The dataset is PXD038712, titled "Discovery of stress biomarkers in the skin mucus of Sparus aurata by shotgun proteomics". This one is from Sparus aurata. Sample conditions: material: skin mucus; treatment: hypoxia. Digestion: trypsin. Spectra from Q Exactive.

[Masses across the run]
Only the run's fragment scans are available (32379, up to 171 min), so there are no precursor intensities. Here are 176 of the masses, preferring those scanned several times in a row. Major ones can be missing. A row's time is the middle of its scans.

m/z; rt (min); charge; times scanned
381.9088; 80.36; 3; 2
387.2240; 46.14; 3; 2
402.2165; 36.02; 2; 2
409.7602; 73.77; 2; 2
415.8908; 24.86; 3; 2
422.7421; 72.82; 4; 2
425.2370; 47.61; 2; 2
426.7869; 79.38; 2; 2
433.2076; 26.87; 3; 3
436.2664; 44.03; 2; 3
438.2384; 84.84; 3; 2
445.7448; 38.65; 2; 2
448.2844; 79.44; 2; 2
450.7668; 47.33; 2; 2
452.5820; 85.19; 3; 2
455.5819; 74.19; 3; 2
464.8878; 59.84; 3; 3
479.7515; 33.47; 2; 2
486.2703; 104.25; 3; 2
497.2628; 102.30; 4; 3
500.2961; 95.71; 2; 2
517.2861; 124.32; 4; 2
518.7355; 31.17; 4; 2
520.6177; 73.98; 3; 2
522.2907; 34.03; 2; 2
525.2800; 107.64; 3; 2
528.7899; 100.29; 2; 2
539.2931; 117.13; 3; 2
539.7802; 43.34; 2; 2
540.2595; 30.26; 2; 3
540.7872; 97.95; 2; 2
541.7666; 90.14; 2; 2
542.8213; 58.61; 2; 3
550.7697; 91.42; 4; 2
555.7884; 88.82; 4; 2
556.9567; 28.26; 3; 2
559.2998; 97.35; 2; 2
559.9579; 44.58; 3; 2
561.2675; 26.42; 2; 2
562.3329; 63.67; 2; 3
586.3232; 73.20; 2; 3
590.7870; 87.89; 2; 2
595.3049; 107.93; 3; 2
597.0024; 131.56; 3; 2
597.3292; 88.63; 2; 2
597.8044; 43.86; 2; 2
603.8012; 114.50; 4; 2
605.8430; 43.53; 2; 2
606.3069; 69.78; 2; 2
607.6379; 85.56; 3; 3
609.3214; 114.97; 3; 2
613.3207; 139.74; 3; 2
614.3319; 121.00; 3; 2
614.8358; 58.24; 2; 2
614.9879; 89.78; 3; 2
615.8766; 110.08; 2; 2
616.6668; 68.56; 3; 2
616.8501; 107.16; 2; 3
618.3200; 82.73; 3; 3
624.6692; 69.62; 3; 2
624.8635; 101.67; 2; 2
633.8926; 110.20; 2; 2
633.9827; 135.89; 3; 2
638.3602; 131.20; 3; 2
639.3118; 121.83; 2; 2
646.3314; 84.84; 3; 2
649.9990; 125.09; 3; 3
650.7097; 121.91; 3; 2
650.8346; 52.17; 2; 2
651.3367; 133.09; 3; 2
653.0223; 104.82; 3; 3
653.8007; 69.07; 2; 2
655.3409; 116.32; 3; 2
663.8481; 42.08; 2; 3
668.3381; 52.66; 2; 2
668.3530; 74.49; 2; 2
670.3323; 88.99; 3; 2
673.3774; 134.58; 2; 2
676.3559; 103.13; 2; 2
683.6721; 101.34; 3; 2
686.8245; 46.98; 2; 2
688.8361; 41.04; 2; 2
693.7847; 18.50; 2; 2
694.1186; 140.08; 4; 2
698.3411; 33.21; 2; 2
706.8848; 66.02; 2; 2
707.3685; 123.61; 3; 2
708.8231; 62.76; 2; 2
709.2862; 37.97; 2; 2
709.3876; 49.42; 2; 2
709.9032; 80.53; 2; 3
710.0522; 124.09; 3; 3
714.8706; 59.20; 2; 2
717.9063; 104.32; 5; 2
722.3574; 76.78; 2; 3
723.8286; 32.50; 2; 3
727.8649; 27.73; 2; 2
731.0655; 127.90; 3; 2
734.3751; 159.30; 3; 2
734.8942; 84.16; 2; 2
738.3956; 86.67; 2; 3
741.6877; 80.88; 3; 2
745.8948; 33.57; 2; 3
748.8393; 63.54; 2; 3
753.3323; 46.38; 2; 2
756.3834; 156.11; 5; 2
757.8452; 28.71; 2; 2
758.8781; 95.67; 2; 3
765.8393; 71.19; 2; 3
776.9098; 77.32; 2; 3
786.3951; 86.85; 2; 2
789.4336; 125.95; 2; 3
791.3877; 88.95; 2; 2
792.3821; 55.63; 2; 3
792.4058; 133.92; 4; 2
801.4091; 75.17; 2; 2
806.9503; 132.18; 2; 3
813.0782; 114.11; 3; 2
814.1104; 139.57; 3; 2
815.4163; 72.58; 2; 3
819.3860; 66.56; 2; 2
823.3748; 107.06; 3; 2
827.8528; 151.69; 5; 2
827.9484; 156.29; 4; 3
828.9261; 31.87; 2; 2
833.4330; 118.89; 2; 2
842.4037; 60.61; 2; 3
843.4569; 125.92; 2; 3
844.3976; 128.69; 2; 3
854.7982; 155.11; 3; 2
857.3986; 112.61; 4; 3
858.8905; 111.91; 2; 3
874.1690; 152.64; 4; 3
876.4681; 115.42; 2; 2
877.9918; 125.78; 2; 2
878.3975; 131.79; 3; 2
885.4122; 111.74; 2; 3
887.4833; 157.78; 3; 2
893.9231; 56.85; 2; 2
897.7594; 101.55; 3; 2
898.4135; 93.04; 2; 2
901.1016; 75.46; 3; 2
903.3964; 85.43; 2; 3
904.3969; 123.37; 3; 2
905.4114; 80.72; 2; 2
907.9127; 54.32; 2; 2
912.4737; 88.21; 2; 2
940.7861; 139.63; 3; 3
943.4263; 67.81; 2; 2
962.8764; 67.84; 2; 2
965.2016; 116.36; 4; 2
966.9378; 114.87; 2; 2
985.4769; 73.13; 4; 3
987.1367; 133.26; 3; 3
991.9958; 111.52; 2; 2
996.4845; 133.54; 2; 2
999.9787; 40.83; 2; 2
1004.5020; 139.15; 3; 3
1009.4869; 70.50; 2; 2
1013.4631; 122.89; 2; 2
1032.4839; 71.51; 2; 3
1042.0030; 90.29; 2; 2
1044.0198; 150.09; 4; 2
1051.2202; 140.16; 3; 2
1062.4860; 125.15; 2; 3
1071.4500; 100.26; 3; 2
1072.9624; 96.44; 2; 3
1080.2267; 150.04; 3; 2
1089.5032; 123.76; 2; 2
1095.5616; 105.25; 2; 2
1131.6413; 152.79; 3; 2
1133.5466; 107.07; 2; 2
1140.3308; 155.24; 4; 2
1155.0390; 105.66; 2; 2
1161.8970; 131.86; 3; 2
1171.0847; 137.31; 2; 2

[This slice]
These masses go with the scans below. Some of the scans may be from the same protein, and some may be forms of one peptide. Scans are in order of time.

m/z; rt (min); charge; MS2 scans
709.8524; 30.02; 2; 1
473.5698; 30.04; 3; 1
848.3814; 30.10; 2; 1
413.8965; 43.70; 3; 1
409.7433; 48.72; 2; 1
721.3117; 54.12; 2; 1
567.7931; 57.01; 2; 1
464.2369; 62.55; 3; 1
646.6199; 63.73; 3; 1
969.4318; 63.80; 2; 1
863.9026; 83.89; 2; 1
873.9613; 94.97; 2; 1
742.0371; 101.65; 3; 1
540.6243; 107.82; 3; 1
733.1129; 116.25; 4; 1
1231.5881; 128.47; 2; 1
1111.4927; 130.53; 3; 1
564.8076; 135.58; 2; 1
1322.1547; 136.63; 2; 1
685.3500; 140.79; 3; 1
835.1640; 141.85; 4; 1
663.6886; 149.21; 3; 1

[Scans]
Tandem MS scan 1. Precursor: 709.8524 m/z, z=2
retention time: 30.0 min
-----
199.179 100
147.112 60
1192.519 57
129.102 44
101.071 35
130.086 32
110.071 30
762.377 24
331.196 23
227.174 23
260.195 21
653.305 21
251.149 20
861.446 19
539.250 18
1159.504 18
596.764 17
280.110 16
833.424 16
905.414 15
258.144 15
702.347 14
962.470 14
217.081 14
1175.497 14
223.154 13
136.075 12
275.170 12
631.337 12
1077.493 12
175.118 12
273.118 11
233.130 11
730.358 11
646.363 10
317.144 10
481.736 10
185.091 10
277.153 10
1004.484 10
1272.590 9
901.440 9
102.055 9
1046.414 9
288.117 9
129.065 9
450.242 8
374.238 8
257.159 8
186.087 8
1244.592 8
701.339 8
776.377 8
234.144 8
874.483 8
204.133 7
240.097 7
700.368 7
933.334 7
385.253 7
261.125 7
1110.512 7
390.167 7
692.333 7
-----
Peptide call: LIDDEC(cam)REQLK - almost certain
From: 5'-nucleotidase (NT5C3B, A0A671XPD1)
Peak identities:
a2+	199.179
y1+	147.112
y9+	1192.519
y1-H2O+	129.102
Imm-Q	101.071
y1-NH3+	130.086
b2+	227.174
y2+	260.195
y10++	653.305
y8++	539.250
b9+	1159.504
y9++	596.764
y6+	833.424
y7+	962.470
y9-NH3+	1175.497
y8+	1077.493
y7++	481.736
b10+	1272.590
Imm-E	102.055
a10+	1244.592
p-NH3++	701.339

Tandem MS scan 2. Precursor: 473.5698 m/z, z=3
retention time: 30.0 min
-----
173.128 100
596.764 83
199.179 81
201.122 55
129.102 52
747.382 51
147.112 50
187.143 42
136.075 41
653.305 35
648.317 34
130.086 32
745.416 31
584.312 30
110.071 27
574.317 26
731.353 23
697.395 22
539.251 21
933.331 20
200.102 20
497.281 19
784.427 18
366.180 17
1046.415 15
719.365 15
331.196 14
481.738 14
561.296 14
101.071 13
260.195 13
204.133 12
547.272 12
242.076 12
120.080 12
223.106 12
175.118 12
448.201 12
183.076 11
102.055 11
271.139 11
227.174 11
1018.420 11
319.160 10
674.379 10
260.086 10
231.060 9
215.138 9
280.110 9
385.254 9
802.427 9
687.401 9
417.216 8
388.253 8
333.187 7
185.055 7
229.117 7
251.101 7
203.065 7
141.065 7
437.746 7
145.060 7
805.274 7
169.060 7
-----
The same neutral mass as scan 1, in a different charge state and at about the same time. Recurring here: scan 1's b2+, y1+, y2+, y7++, y8++, y9++ and y10++.
Peptide call: LIDDEC(cam)REQLK - almost certain
From: 5'-nucleotidase (NT5C3B, A0A671XPD1)
Peak identities:
y9++	596.764
a2+	199.179
y1-H2O+	129.102
y1+	147.112
y10++	653.305
y1-NH3+	130.086
y8++	539.251
y7++	481.738
Imm-Q	101.071
y2+	260.195
Imm-E	102.055
b2+	227.174
y6++	417.216
y3+	388.253

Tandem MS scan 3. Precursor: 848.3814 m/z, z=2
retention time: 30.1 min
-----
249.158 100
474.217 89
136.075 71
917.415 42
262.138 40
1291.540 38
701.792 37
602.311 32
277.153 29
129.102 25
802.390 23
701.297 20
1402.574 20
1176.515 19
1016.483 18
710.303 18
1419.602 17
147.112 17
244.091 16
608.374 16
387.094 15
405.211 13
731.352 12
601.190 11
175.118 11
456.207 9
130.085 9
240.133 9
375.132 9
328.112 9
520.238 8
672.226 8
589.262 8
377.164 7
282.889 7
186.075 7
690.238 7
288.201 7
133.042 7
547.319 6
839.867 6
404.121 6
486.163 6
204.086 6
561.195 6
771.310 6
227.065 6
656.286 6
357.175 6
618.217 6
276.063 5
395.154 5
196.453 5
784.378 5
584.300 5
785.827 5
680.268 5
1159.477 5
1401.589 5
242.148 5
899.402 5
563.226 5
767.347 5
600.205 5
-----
Peptide call: YIQDC(cam)VDAEKPDDK - almost certain
From: Plakophilin 1b (PKP1, A0A671YUV4)
Peak identities:
a2+	249.158
y4+	474.217
Imm-Y	136.075
y8+	917.415
y2+	262.138
y11+	1291.540
y12-NH3++	701.792
y5+	602.311
b2+	277.153
y1-H2O+	129.102
y7+	802.390
y12-H2O++	701.297
y12-NH3+	1402.574
y10+	1176.515
y9+	1016.483
y12++	710.303
y12+	1419.602
y1+	147.112
int(QD)	244.091
b3+	405.211
y6+	731.352
y4-H2O+	456.207
y1-NH3+	130.085
int(DC(cam)V)	375.132
int(PDD)	328.112
b4+	520.238
y3+	377.164
Imm-C(cam)	133.042
p-NH3++	839.867
int(QDC(cam))	404.121
int(IQD)	357.175
int(DC(cam))	276.063
y7-H2O+	784.378
y5-H2O+	584.300
b5+	680.268
y10-NH3+	1159.477
y12-H2O+	1401.589
int(IQ)	242.148
y8-H2O+	899.402

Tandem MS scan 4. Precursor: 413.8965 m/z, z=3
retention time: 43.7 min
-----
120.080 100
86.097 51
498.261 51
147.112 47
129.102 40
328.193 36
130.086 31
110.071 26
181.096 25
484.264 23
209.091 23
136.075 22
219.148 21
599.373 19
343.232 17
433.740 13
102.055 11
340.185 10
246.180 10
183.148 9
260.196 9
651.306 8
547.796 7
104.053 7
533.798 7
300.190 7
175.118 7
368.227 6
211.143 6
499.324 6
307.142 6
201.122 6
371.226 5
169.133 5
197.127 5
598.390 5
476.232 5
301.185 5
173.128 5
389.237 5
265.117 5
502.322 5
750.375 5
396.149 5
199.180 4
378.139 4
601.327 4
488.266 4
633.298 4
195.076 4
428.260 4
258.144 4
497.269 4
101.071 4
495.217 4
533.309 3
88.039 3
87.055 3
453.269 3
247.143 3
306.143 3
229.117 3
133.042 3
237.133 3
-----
Peptide call: FVEEHVGVPVK - almost certain
From: Adenylosuccinate synthetase isozyme 2 (ADSS2, A0A671YIF1)
Peak identities:
Imm-F	120.080
y1+	147.112
y1-H2O+	129.102
y1-NH3+	130.086
Imm-H	110.071
a2+	219.148
y3+	343.232
Imm-E	102.055
y2+	246.180
y7++	368.227
y5+	499.324
y6+	598.390
int(EEH)	396.149
int(EEH-H2O)	378.139
y9-H2O++	488.266
y9++	497.269
int(VEEH)	495.217
b2+	247.143

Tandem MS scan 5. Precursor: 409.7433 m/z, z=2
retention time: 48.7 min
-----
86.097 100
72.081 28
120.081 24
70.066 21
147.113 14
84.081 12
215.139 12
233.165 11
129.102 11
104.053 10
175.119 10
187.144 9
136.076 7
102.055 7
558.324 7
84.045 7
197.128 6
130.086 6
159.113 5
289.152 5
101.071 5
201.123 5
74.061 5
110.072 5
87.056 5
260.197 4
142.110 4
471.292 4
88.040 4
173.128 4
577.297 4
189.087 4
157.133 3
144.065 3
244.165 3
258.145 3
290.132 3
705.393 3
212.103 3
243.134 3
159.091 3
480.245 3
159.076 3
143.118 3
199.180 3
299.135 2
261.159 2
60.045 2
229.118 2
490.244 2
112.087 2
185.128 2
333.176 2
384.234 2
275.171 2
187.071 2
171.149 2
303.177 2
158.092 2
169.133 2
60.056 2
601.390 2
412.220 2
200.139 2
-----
Peptide call: LFSPNIK - more likely than not
Peak identities:
Imm-L/I	86.097
Imm-F	120.081
Imm-P	70.066
y1+	147.113
Imm-K-NH3	84.081
a2+	233.165
y1-H2O+	129.102
y5+	558.324
y1-NH3+	130.086
Imm-N	87.056
y2+	260.197
y4+	471.292
y6+	705.393
int(PN)	212.103
int(SPN)	299.135
b2+	261.159
Imm-S	60.045
int(SPNI)	412.220

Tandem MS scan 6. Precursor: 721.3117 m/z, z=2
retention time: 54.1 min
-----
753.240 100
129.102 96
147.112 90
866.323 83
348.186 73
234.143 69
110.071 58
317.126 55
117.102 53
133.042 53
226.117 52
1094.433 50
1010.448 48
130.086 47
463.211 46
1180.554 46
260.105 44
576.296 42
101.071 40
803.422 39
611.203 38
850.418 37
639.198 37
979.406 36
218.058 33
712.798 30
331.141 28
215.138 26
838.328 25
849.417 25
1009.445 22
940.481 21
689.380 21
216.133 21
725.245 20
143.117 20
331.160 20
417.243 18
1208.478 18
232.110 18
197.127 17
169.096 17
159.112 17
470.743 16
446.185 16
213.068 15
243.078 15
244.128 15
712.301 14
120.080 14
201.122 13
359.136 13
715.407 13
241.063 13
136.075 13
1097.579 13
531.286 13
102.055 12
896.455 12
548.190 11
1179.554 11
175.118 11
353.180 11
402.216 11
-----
Peptide call: C(pyrocam)PTC(cam)HNILDNSK - more likely than not
From: 5'-nucleotidase (NT5C3B, A0A671XPD1), if the peptide is right
Peak identities:
b6+	753.240
y1-H2O+	129.102
y1+	147.112
b7+	866.323
y3+	348.186
y2+	234.143
Imm-H	110.071
Imm-C(cam)	133.042
b9+	1094.433
y1-NH3+	130.086
y4+	463.211
y5+	576.296
y7+	803.422
a5+	611.203
b5+	639.198
b8+	979.406
p-NH3++	712.798
a7+	838.328
y8+	940.481
y6+	689.380
y2-H2O+	216.133
a6+	725.245
y3-NH3+	331.160
b10+	1208.478
y8++	470.743
y4-NH3+	446.185
a2+	213.068
p-H2O++	712.301
int(PTC(cam))	359.136
b2+	241.063
y7++	402.216

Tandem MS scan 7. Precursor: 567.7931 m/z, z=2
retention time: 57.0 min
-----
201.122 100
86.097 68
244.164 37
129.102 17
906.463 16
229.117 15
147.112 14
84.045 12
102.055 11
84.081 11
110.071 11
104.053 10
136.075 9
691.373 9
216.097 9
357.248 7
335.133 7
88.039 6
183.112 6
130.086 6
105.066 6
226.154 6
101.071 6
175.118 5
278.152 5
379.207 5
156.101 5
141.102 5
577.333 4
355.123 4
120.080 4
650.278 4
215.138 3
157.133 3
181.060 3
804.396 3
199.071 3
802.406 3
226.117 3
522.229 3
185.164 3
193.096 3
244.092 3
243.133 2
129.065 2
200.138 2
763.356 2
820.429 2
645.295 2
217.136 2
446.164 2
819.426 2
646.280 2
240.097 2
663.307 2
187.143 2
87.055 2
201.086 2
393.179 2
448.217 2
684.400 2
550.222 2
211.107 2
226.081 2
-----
Peptide call: DISQNGYLPK - almost certain
From: Plakophilin 1b (PKP1, A0A671YUV4)
Peak identities:
a2+	201.122
Imm-L/I	86.097
y2+	244.164
y1-H2O+	129.102
y8+	906.463
b2+	229.117
y1+	147.112
Imm-Q-NH3	84.045
Imm-K-NH3	84.081
Imm-Y	136.075
y6+	691.373
int(SQ)	216.097
y3+	357.248
int(NGY)	335.133
a1+	88.039
y1-NH3+	130.086
y2-H2O+	226.154
Imm-Q	101.071
y5+	577.333
y7-NH3+	802.406
y7+	819.426
Imm-N	87.055
int(NGYL)	448.217
b2-H2O+	211.107

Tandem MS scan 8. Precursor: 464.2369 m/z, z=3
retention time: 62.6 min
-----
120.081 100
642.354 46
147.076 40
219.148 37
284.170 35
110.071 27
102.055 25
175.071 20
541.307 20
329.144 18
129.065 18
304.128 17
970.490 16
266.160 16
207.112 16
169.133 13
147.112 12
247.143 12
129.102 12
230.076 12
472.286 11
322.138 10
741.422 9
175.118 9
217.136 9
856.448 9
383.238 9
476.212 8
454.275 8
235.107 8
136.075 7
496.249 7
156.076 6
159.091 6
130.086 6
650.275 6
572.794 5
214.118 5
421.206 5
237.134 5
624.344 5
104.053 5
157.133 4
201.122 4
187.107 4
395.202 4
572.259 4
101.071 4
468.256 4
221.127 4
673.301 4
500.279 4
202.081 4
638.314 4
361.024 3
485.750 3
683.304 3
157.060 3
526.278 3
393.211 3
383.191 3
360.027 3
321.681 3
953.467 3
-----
Peptide call: SSFVNDVTSAVHK - almost certain
From: Plakophilin 1b (PKP1, A0A671YUV4)
Peak identities:
Imm-F	120.081
y6+	642.354
a2+	147.076
int(FV-CO)	219.148
y2+	284.170
Imm-H	110.071
b2+	175.071
y5+	541.307
int(VND)	329.144
b3-H2O+	304.128
y9+	970.490
y2-H2O+	266.160
int(SF-CO)	207.112
y1+	147.112
int(FV)	247.143
y1-H2O+	129.102
int(ND)	230.076
b3+	322.138
y7+	741.422
y8+	856.448
y3+	383.238
int(FVND)	476.212
y4+	454.275
int(SF)	235.107
y1-NH3+	130.086
b6+	650.275
int(VN)	214.118
b4+	421.206
int(VH)	237.134
y6-H2O+	624.344
int(VT)	201.122
int(SAVH)	395.202
int(ND-CO)	202.081
y9++	485.750
b2-H2O+	157.060
y10-H2O++	526.278
a4+	393.211
y6++	321.681
y9-NH3+	953.467

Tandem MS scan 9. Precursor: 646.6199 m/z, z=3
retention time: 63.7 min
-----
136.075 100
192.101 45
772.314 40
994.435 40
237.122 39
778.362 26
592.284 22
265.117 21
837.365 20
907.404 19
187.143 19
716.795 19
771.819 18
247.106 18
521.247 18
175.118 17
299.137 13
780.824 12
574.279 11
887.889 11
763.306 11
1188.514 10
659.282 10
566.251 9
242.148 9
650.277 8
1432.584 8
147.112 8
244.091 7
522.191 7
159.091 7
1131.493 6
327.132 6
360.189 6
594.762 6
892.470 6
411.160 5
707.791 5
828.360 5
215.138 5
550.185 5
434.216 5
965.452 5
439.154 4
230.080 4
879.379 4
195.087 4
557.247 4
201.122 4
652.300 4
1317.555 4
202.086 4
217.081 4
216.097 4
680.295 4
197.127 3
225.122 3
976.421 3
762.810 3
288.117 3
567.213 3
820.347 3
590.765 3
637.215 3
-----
Peptide call: YTIQDEGHSEWASC(cam)VR - almost certain
From: Small ribosomal subunit protein RACK1 (RACK1, A0A671VDH3)
Peak identities:
Imm-Y	136.075
y13-NH3++	772.314
y8+	994.435
a2+	237.122
y6+	778.362
y5+	592.284
b2+	265.117
y14++	837.365
y7+	907.404
int(TI-CO)	187.143
y12++	716.795
y13-H2O++	771.819
b2-H2O+	247.106
y4+	521.247
y1+	175.118
y13++	780.824
y5-H2O+	574.279
y15++	887.889
y10+	1188.514
y11++	659.282
y9++	566.251
int(IQ)	242.148
y11-H2O++	650.277
y12+	1432.584
int(QD)	244.091
Imm-W	159.091
y9+	1131.493
b3-H2O+	360.189
y10++	594.762
int(EGHS)	411.160
y12-H2O++	707.791
y14-H2O++	828.360
int(TI)	215.138
y3+	434.216
int(DEGH)	439.154
y15-NH3++	879.379
int(GH)	195.087
y9-H2O++	557.247
y11+	1317.555
int(SE)	217.081
int(QD-CO)	216.097
int(TI-H2O)	197.127
y8-H2O+	976.421

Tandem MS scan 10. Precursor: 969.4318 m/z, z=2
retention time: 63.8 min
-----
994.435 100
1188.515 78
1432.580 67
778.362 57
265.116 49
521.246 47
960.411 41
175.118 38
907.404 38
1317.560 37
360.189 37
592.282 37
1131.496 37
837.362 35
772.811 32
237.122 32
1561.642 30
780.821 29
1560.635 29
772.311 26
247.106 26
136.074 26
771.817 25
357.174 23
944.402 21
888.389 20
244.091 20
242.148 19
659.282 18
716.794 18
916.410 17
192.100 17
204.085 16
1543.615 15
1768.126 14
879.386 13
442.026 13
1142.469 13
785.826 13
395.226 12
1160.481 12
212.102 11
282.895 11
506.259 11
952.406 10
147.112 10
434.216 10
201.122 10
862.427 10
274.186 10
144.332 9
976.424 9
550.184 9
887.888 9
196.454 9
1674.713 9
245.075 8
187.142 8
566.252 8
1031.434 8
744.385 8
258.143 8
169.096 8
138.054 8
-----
The same neutral mass as scan 9, at another charge and at about the same time. Recurring here: that scan's y10+, y11+, y11++, y12+, y12++, y13++, y14++ and y15++.
Peptide call: YTIQDEGHSEWASC(cam)VR - highly likely
From: Small ribosomal subunit protein RACK1 (RACK1, A0A671VDH3)
Peak identities:
y8+	994.435
y10+	1188.515
y12+	1432.580
y6+	778.362
b2+	265.116
y4+	521.246
p-H2O++	960.411
y1+	175.118
y7+	907.404
y11+	1317.560
b3-H2O+	360.189
y5+	592.282
y9+	1131.496
y14++	837.362
y13-NH3++ M+1	772.811
a2+	237.122
y13+ M+1	1561.642
y13++	780.821
y13+	1560.635
y13-NH3++	772.311
b2-H2O+	247.106
Imm-Y	136.074
y13-H2O++	771.817
int(IQD)	357.174
b8+	944.402
int(QD)	244.091
int(IQ)	242.148
y11++	659.282
y12++	716.794
a8+	916.410
y13-NH3+	1543.615
b10-H2O+	1142.469
b10+	1160.481
b4+	506.259
y3+	434.216
y2+	274.186
y8-H2O+	976.424
y15++	887.888
int(DE)	245.075
y9++	566.252
b9+	1031.434

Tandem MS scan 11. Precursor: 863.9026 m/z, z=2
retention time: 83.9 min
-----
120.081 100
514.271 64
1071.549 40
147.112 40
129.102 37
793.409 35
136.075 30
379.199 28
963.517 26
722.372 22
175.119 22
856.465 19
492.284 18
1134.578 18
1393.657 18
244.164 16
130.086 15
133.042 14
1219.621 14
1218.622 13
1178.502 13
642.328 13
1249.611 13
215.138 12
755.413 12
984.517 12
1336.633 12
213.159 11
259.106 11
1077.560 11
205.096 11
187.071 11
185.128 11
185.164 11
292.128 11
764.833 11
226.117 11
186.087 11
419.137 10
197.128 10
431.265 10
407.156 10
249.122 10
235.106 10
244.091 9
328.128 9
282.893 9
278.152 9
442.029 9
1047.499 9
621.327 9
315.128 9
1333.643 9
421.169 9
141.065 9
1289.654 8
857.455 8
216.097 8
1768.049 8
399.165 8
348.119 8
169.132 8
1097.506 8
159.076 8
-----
Peptide call: ADFGSN(deam)GNVAATEITMK - almost certain
From: Plakophilin 1b (PKP1, A0A671YUV4)
Peak identities:
Imm-F	120.081
y1+	147.112
y1-H2O+	129.102
y7+	793.409
y3+	379.199
y9+	963.517
y6+	722.372
y4+	492.284
y11+	1134.578
y14+	1393.657
y1-NH3+	130.086
y12+	1249.611
y13+	1336.633
y10+	1077.560
b2+	187.071
int(FGS)	292.128
int(DFGS)	407.156
y2+	278.152
y5+	621.327
a2+	159.076

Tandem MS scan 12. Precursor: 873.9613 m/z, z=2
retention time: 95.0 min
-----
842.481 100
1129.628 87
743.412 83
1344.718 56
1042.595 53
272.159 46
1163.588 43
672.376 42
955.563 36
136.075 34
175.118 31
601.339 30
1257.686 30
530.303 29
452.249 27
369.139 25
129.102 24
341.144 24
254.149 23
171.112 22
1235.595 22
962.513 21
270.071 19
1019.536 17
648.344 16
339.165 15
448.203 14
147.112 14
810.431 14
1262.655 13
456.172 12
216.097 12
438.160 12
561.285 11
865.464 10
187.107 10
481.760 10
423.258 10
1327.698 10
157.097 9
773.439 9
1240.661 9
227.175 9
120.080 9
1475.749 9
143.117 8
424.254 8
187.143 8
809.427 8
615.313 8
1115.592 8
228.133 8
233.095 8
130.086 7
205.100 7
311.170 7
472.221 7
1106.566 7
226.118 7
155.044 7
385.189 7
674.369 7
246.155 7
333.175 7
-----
Peptide call: VATMSQSSIVAAAGNIAR - almost certain
From: Nuclear pore complex protein Nup155 (NUP155, A0A671YH61)
Peak identities:
y9+	842.481
y12+	1129.628
y8+	743.412
y14+	1344.718
y11+	1042.595
b3+	272.159
y7+	672.376
y10+	955.563
y1+	175.118
y6+	601.339
y13+	1257.686
y5+	530.303
b3-H2O+	254.149
b2+	171.112
int(SQ)	216.097
y14-NH3+	1327.698
y13-NH3+	1240.661
y15+	1475.749
a2+	143.117
int(NI)	228.133
int(TM)	233.095
int(TM-CO)	205.100
b5-H2O+	472.221
b4-H2O+	385.189
y2+	246.155

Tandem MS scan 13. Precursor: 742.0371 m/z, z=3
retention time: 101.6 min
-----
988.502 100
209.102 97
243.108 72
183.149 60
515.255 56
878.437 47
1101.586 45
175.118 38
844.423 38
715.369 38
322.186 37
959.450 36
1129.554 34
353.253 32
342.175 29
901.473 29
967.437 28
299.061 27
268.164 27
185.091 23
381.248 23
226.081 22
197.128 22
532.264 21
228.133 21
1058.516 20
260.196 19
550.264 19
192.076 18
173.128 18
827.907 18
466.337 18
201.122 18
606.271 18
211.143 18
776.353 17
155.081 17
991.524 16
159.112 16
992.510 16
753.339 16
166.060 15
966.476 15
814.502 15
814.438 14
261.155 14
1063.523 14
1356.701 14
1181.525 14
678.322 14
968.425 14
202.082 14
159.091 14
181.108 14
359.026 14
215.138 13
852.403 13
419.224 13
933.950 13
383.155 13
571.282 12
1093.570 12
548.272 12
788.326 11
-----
Peptide call: AHIVFDFHQAVDGVQEQQR - highly likely
From: Adenylosuccinate synthetase isozyme 2 (ADSS2, A0A671YIF1)
Peak identities:
b2+	209.102
y1+	175.118
y7+	844.423
b3+	322.186
y8+	959.450
y10+	1129.554
b6++	342.175
y9+	1058.516
a2+	181.108
b9++	548.272

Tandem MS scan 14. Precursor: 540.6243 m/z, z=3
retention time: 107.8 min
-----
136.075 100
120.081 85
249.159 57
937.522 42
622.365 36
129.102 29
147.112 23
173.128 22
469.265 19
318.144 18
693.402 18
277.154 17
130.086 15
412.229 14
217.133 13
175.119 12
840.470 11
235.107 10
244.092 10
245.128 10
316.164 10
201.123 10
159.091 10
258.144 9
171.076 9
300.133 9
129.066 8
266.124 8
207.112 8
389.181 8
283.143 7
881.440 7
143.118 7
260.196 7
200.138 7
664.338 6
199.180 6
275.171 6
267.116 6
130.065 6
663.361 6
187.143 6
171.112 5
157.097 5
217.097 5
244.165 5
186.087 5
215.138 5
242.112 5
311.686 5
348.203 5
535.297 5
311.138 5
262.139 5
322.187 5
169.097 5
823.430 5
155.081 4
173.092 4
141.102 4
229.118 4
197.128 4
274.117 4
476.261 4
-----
Peptide call: LYFSTAPFAPLHQK - almost certain
From: Nuclear pore complex protein Nup155 (NUP155, A0A671YH61)
Peak identities:
Imm-Y	136.075
Imm-F	120.081
a2+	249.159
y8+	937.522
y5+	622.365
y1-H2O+	129.102
y1+	147.112
y8++	469.265
y6+	693.402
b2+	277.154
y1-NH3+	130.086
y3+	412.229
int(PF-CO)	217.133
y7+	840.470
int(FS)	235.107
int(PF)	245.128
int(APF)	316.164
y2-NH3+	258.144
int(HQ)	266.124
int(FS-CO)	207.112
int(YF-CO)	283.143
b12-H2O++	664.338
y2+	275.171
int(PFAPLH)	663.361
int(FS-H2O)	217.097
y5++	311.686
int(PLH)	348.203
int(YF)	311.138
int(AP)	169.097
int(TA-H2O)	155.081
int(TA)	173.092
int(AP-CO)	141.102
int(PLHQ)	476.261

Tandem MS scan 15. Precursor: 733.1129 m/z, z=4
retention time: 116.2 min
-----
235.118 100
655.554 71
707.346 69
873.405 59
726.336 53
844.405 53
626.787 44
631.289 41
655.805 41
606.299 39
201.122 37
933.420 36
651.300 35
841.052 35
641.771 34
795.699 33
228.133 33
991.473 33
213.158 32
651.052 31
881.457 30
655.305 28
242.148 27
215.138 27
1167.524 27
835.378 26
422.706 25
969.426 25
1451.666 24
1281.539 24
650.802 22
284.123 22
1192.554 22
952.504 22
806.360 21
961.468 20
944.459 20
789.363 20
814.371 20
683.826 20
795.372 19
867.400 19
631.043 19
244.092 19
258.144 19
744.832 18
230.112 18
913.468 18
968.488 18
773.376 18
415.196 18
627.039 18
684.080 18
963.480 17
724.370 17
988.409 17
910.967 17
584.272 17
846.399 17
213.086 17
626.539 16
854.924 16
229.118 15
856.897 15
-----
Peptide call: VVLPHTTGSDRISDPESFFHTTGC(cam)LR - highly likely
From: Plakophilin 1b (PKP1, A0A671YUV4)
Peak identities:
y23++++ M+1	655.554
y6+	707.346
y23+++	873.405
y12++	726.336
y7+	844.405
y23++++ M+2	655.805
y5+	606.299
y22+++	841.052
y21+++ M+1	795.699
y8+	991.473
y23++++	655.305
y7++	422.706
y12+	1451.666
y21++	1192.554
b18-NH3++	961.468
y21+++	795.372

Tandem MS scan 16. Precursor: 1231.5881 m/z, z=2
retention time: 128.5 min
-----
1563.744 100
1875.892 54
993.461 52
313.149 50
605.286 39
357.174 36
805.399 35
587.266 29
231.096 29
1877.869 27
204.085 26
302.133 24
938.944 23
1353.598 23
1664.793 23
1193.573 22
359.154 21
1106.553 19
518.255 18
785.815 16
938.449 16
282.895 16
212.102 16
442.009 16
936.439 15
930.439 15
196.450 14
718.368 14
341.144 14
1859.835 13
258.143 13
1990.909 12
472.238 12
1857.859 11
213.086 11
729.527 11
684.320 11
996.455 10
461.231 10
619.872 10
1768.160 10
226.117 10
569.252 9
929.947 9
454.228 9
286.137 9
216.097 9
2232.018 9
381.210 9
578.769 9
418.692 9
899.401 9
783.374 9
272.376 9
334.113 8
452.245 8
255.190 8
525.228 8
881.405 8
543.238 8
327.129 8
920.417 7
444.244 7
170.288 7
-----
Peptide call: TEAGLDPNTPLC(cam)SLGMSLSGGEQK - highly likely
From: N-acetyl-D-glucosamine kinase (NAGK, A0A671VP11)
Peak identities:
y15+	1563.744
y18+	1875.892
y10+	993.461
int(PNT)	313.149
y6+	605.286
int(AGLD)	357.174
y8+	805.399
b6+	587.266
b2+	231.096
b3+	302.133
y18++ M+1	938.944
y13+	1353.598
y16+	1664.793
y12+	1193.573
b4+	359.154
y11+	1106.553
y5+	518.255
y18++	938.449
int(PN)	212.102
y9+	936.439
y7+	718.368
b4-H2O+	341.144
y2-NH3+	258.143
y19+	1990.909
b5+	472.238
b18+	1857.859
b2-H2O+	213.086
b7+	684.320
b10+	996.455
y4+	461.231
b6-H2O+	569.252
b5-H2O+	454.228
int(GLD)	286.137
int(NT)	216.097
b9+	899.401
b9-H2O+	881.405
int(DPN)	327.129
a5+	444.244

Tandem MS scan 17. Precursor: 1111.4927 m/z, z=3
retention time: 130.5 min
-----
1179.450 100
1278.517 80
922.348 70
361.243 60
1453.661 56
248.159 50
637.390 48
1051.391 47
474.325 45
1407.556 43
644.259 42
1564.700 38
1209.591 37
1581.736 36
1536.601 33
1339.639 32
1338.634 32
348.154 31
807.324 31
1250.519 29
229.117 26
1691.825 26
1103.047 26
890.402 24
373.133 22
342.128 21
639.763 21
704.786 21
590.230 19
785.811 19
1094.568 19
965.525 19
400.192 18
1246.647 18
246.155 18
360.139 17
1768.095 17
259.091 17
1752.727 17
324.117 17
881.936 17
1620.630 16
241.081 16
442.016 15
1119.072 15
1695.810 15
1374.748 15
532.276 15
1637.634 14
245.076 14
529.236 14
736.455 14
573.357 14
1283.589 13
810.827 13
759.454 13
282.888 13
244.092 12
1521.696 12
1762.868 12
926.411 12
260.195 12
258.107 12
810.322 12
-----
Peptide call: unknown

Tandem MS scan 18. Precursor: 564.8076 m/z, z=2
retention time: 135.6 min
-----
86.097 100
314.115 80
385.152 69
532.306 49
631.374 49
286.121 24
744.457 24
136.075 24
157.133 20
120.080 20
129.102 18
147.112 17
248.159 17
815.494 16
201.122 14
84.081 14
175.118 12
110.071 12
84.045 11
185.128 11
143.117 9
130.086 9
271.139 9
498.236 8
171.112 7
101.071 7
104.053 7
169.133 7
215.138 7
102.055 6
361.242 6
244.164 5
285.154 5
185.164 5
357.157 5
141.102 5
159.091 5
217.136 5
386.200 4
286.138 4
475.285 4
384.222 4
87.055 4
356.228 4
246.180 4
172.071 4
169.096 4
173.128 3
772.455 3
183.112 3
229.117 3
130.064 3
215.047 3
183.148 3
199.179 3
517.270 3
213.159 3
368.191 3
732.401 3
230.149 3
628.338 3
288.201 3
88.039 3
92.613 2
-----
Peptide call: C(pyrocam)AVALVGNLTK - more likely than not
From: Plakophilin 1b (PKP1, A0A671YUV4), if the peptide is right
Peak identities:
Imm-L/I	86.097
b3+	314.115
b4+	385.152
y5+	532.306
y6+	631.374
a3+	286.121
y7+	744.457
int(AL-CO)	157.133
y1-H2O+	129.102
y1+	147.112
y2+	248.159
y8+	815.494
Imm-K-NH3	84.081
int(AL)	185.128
int(AV-CO)	143.117
y1-NH3+	130.086
int(VGN)	271.139
b5+	498.236
int(AV)	171.112
int(LT)	215.138
y3+	361.242
int(GNL)	285.154
int(LV-CO)	185.164
a4+	357.157
int(GNLT)	386.200
y4+	475.285
int(LVGN)	384.222
Imm-N	87.055
int(GN)	172.071
b2+	215.047
int(LV)	213.159
y2-H2O+	230.149

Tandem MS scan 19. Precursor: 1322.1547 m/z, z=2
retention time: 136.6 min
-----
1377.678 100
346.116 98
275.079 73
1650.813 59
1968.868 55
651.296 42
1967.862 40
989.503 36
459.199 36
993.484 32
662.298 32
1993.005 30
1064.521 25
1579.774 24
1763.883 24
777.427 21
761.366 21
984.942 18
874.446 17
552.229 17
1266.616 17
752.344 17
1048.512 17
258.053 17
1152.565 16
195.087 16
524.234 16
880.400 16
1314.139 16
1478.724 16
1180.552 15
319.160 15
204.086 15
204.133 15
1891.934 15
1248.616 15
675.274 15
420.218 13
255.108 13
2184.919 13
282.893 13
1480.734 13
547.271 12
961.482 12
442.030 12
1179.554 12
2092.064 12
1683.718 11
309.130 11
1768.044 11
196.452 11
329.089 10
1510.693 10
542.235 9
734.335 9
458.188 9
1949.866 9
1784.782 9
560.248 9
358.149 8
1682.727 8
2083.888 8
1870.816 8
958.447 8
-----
Peptide call: GHNGWVTQIATTPQYPDMILSASR - almost certain
From: Small ribosomal subunit protein RACK1 (RACK1, A0A671VDH3)
Peak identities:
y12+	1377.678
y15+	1650.813
b6+	651.296
y9+	989.503
b9+	993.484
y18+	1993.005
b10+	1064.521
y14+	1579.774
y16+	1763.883
y7+	777.427
y8-H2O+	874.446
b5+	552.229
b12+	1266.616
b7+	752.344
y10+	1152.565
b2+	195.087
a5+	524.234
b8+	880.400
y13+	1478.724
y17+	1891.934
b12-H2O+	1248.616
y4+	420.218
y19+	2092.064
b3+	309.130
b7-H2O+	734.335
int(NGW)	358.149

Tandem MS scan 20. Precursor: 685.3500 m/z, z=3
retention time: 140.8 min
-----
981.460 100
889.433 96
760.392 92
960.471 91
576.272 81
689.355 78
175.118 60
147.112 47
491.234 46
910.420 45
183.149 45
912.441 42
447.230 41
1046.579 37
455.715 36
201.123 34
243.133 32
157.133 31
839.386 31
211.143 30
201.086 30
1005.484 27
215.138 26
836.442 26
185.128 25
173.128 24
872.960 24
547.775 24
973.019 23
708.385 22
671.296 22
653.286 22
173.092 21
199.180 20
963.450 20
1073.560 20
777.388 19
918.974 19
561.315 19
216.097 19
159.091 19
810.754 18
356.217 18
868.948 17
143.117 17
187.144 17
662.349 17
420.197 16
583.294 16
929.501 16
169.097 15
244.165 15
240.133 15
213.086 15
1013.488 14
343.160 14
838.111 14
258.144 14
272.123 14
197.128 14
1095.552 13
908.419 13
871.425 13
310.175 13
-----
Peptide call: PSSAGPSSPAAALAEALENSAR - highly likely
From: Nuclear pore complex protein Nup155 (NUP155, A0A671YH61)
Peak identities:
b12+	981.460
y8+	889.433
y7+	760.392
y9+	960.471
y5+	576.272
y6+	689.355
y1+	175.118
b11+	910.420
y4+	447.230
int(LE)	243.133
int(AL-CO)	157.133
b10+	839.386
int(AE)	201.086
int(LE-CO)	215.138
int(AL)	185.128
b8+	671.296
b8-H2O+	653.286
int(AE-CO)	173.092
b12-H2O+	963.450
y10+	1073.560
int(SAG)	216.097
int(PA)	169.097
int(PAA)	240.133
b4+	343.160
b3+	272.123
y8-H2O+	871.425

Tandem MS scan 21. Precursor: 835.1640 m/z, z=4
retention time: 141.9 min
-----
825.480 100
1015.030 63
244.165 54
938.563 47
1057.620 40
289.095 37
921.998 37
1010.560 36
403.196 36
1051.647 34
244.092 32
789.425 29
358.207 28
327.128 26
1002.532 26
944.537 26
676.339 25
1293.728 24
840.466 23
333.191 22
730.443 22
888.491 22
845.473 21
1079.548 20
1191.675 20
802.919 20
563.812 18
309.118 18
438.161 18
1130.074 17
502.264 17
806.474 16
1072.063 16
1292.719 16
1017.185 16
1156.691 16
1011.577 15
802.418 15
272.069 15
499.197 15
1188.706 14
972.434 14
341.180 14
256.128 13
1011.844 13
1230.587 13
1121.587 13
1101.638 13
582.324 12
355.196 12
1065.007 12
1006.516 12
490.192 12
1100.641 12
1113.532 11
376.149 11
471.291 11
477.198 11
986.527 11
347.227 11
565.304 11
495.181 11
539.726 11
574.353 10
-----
Peptide call: C(cam)QGGNNAGHTVVVDSVEYDFHLLPSGIINPK - highly likely
From: Adenylosuccinate synthetase isozyme 2 (ADSS2, A0A671YIF1)
Peak identities:
y8+	825.480
y2+	244.165
y9+	938.563
b2+	289.095
y10+	1051.647
y3+	358.207
y19++	1072.063
y29+++	1017.185
b2-NH3+	272.069
b10++	499.197
y11+	1188.706
y3-NH3+	341.180
y20++	1121.587
int(PSGIIN)	582.324
int(LPSG)	355.196
b10-H2O++	490.192
y4+	471.291
b11-H2O++	539.726

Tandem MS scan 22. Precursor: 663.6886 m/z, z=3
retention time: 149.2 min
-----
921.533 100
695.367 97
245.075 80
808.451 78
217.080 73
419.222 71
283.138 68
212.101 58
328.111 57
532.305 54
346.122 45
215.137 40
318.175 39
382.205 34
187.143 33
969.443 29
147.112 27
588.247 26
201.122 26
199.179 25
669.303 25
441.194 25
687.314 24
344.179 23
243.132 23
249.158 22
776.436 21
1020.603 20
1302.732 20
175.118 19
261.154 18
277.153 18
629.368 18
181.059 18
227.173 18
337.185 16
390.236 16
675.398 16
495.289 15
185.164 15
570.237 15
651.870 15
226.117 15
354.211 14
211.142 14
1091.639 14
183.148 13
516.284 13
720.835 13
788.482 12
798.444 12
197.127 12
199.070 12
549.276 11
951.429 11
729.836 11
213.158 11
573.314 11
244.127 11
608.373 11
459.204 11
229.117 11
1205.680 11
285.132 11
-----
Peptide call: DETLEVPNAVLLYLTGNK - almost certain
From: 5'-nucleotidase (NT5C3B, A0A671XPD1)
Peak identities:
y8+	921.533
y6+	695.367
b2+	245.075
y7+	808.451
a2+	217.080
y4+	419.222
int(PNA)	283.138
int(PN)	212.101
b3-H2O+	328.111
y5+	532.305
b3+	346.122
int(TL)	215.137
y3+	318.175
int(VPNA)	382.205
int(TL-CO)	187.143
b9+	969.443
y1+	147.112
b5+	588.247
int(EV-CO)	201.122
int(LL-CO)	199.179
b6-H2O+	669.303
b4-H2O+	441.194
b6+	687.314
int(ETL)	344.179
int(LE)	243.132
int(LY-CO)	249.158
y9+	1020.603
y12+	1302.732
y2+	261.154
int(LY)	277.153
int(LL)	227.173
int(LLY)	390.236
int(PNAVL)	495.289
int(VL-CO)	185.164
b5-H2O+	570.237
y12++	651.870
y10+	1091.639
int(VP)	197.127
b9-H2O+	951.429
int(VL)	213.158
y2-NH3+	244.127
int(PNAVLL)	608.373
b4+	459.204
int(EV)	229.117
y11+	1205.680

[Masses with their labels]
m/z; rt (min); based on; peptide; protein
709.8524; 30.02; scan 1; LIDDEC(cam)REQLK; NT5C3B
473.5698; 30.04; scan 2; LIDDEC(cam)REQLK; NT5C3B
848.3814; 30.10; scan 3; YIQDC(cam)VDAEKPDDK; PKP1
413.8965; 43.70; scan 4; FVEEHVGVPVK; ADSS2
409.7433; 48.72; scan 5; LFSPNIK (uncertain); -
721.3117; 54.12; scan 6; C(pyrocam)PTC(cam)HNILDNSK (uncertain); NT5C3B, if the peptide is right
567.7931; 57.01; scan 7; DISQNGYLPK; PKP1
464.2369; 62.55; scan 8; SSFVNDVTSAVHK; PKP1
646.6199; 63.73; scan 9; YTIQDEGHSEWASC(cam)VR; RACK1
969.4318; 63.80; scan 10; YTIQDEGHSEWASC(cam)VR; RACK1
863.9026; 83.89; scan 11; ADFGSN(deam)GNVAATEITMK; PKP1
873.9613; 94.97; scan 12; VATMSQSSIVAAAGNIAR; NUP155
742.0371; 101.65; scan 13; AHIVFDFHQAVDGVQEQQR; ADSS2
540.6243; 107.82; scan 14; LYFSTAPFAPLHQK; NUP155
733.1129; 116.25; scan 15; VVLPHTTGSDRISDPESFFHTTGC(cam)LR; PKP1
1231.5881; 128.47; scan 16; TEAGLDPNTPLC(cam)SLGMSLSGGEQK; NAGK
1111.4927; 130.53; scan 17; not assigned; -
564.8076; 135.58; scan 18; C(pyrocam)AVALVGNLTK (uncertain); PKP1, if the peptide is right
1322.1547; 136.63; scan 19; GHNGWVTQIATTPQYPDMILSASR; RACK1
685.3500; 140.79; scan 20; PSSAGPSSPAAALAEALENSAR; NUP155
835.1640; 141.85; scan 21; C(cam)QGGNNAGHTVVVDSVEYDFHLLPSGIINPK; ADSS2
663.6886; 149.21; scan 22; DETLEVPNAVLLYLTGNK; NT5C3B

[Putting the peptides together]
- Scans 1, 2 and 22: 2 peptides of 5'-nucleotidase (NT5C3B, A0A671XPD1). These scans cover residues 72-82 and 279-296 of its 296 residues. Scan 6 may belong here too.
- Scans 3, 7, 8, 11 and 15: 5 peptides of Plakophilin 1b (PKP1, A0A671YUV4). These scans cover residues 261-277, 408-433, 459-472, 697-706 and 736-748 of its 754 residues. Scan 18 may belong here too.
- Scans 4, 13 and 21: 3 peptides of Adenylosuccinate synthetase isozyme 2 (ADSS2, A0A671YIF1). These scans cover residues 107-137, 180-198 and 478-488 of its 503 residues.
- Scans 9, 10 and 19: 2 peptides of Small ribosomal subunit protein RACK1 (RACK1, A0A671VDH3). These scans cover residues 13-36 and 140-155 of its 317 residues.
- Scans 12, 14 and 20: 3 peptides of Nuclear pore complex protein Nup155 (NUP155, A0A671YH61). These scans cover residues 2-23, 307-324 and 360-373 of its 1367 residues.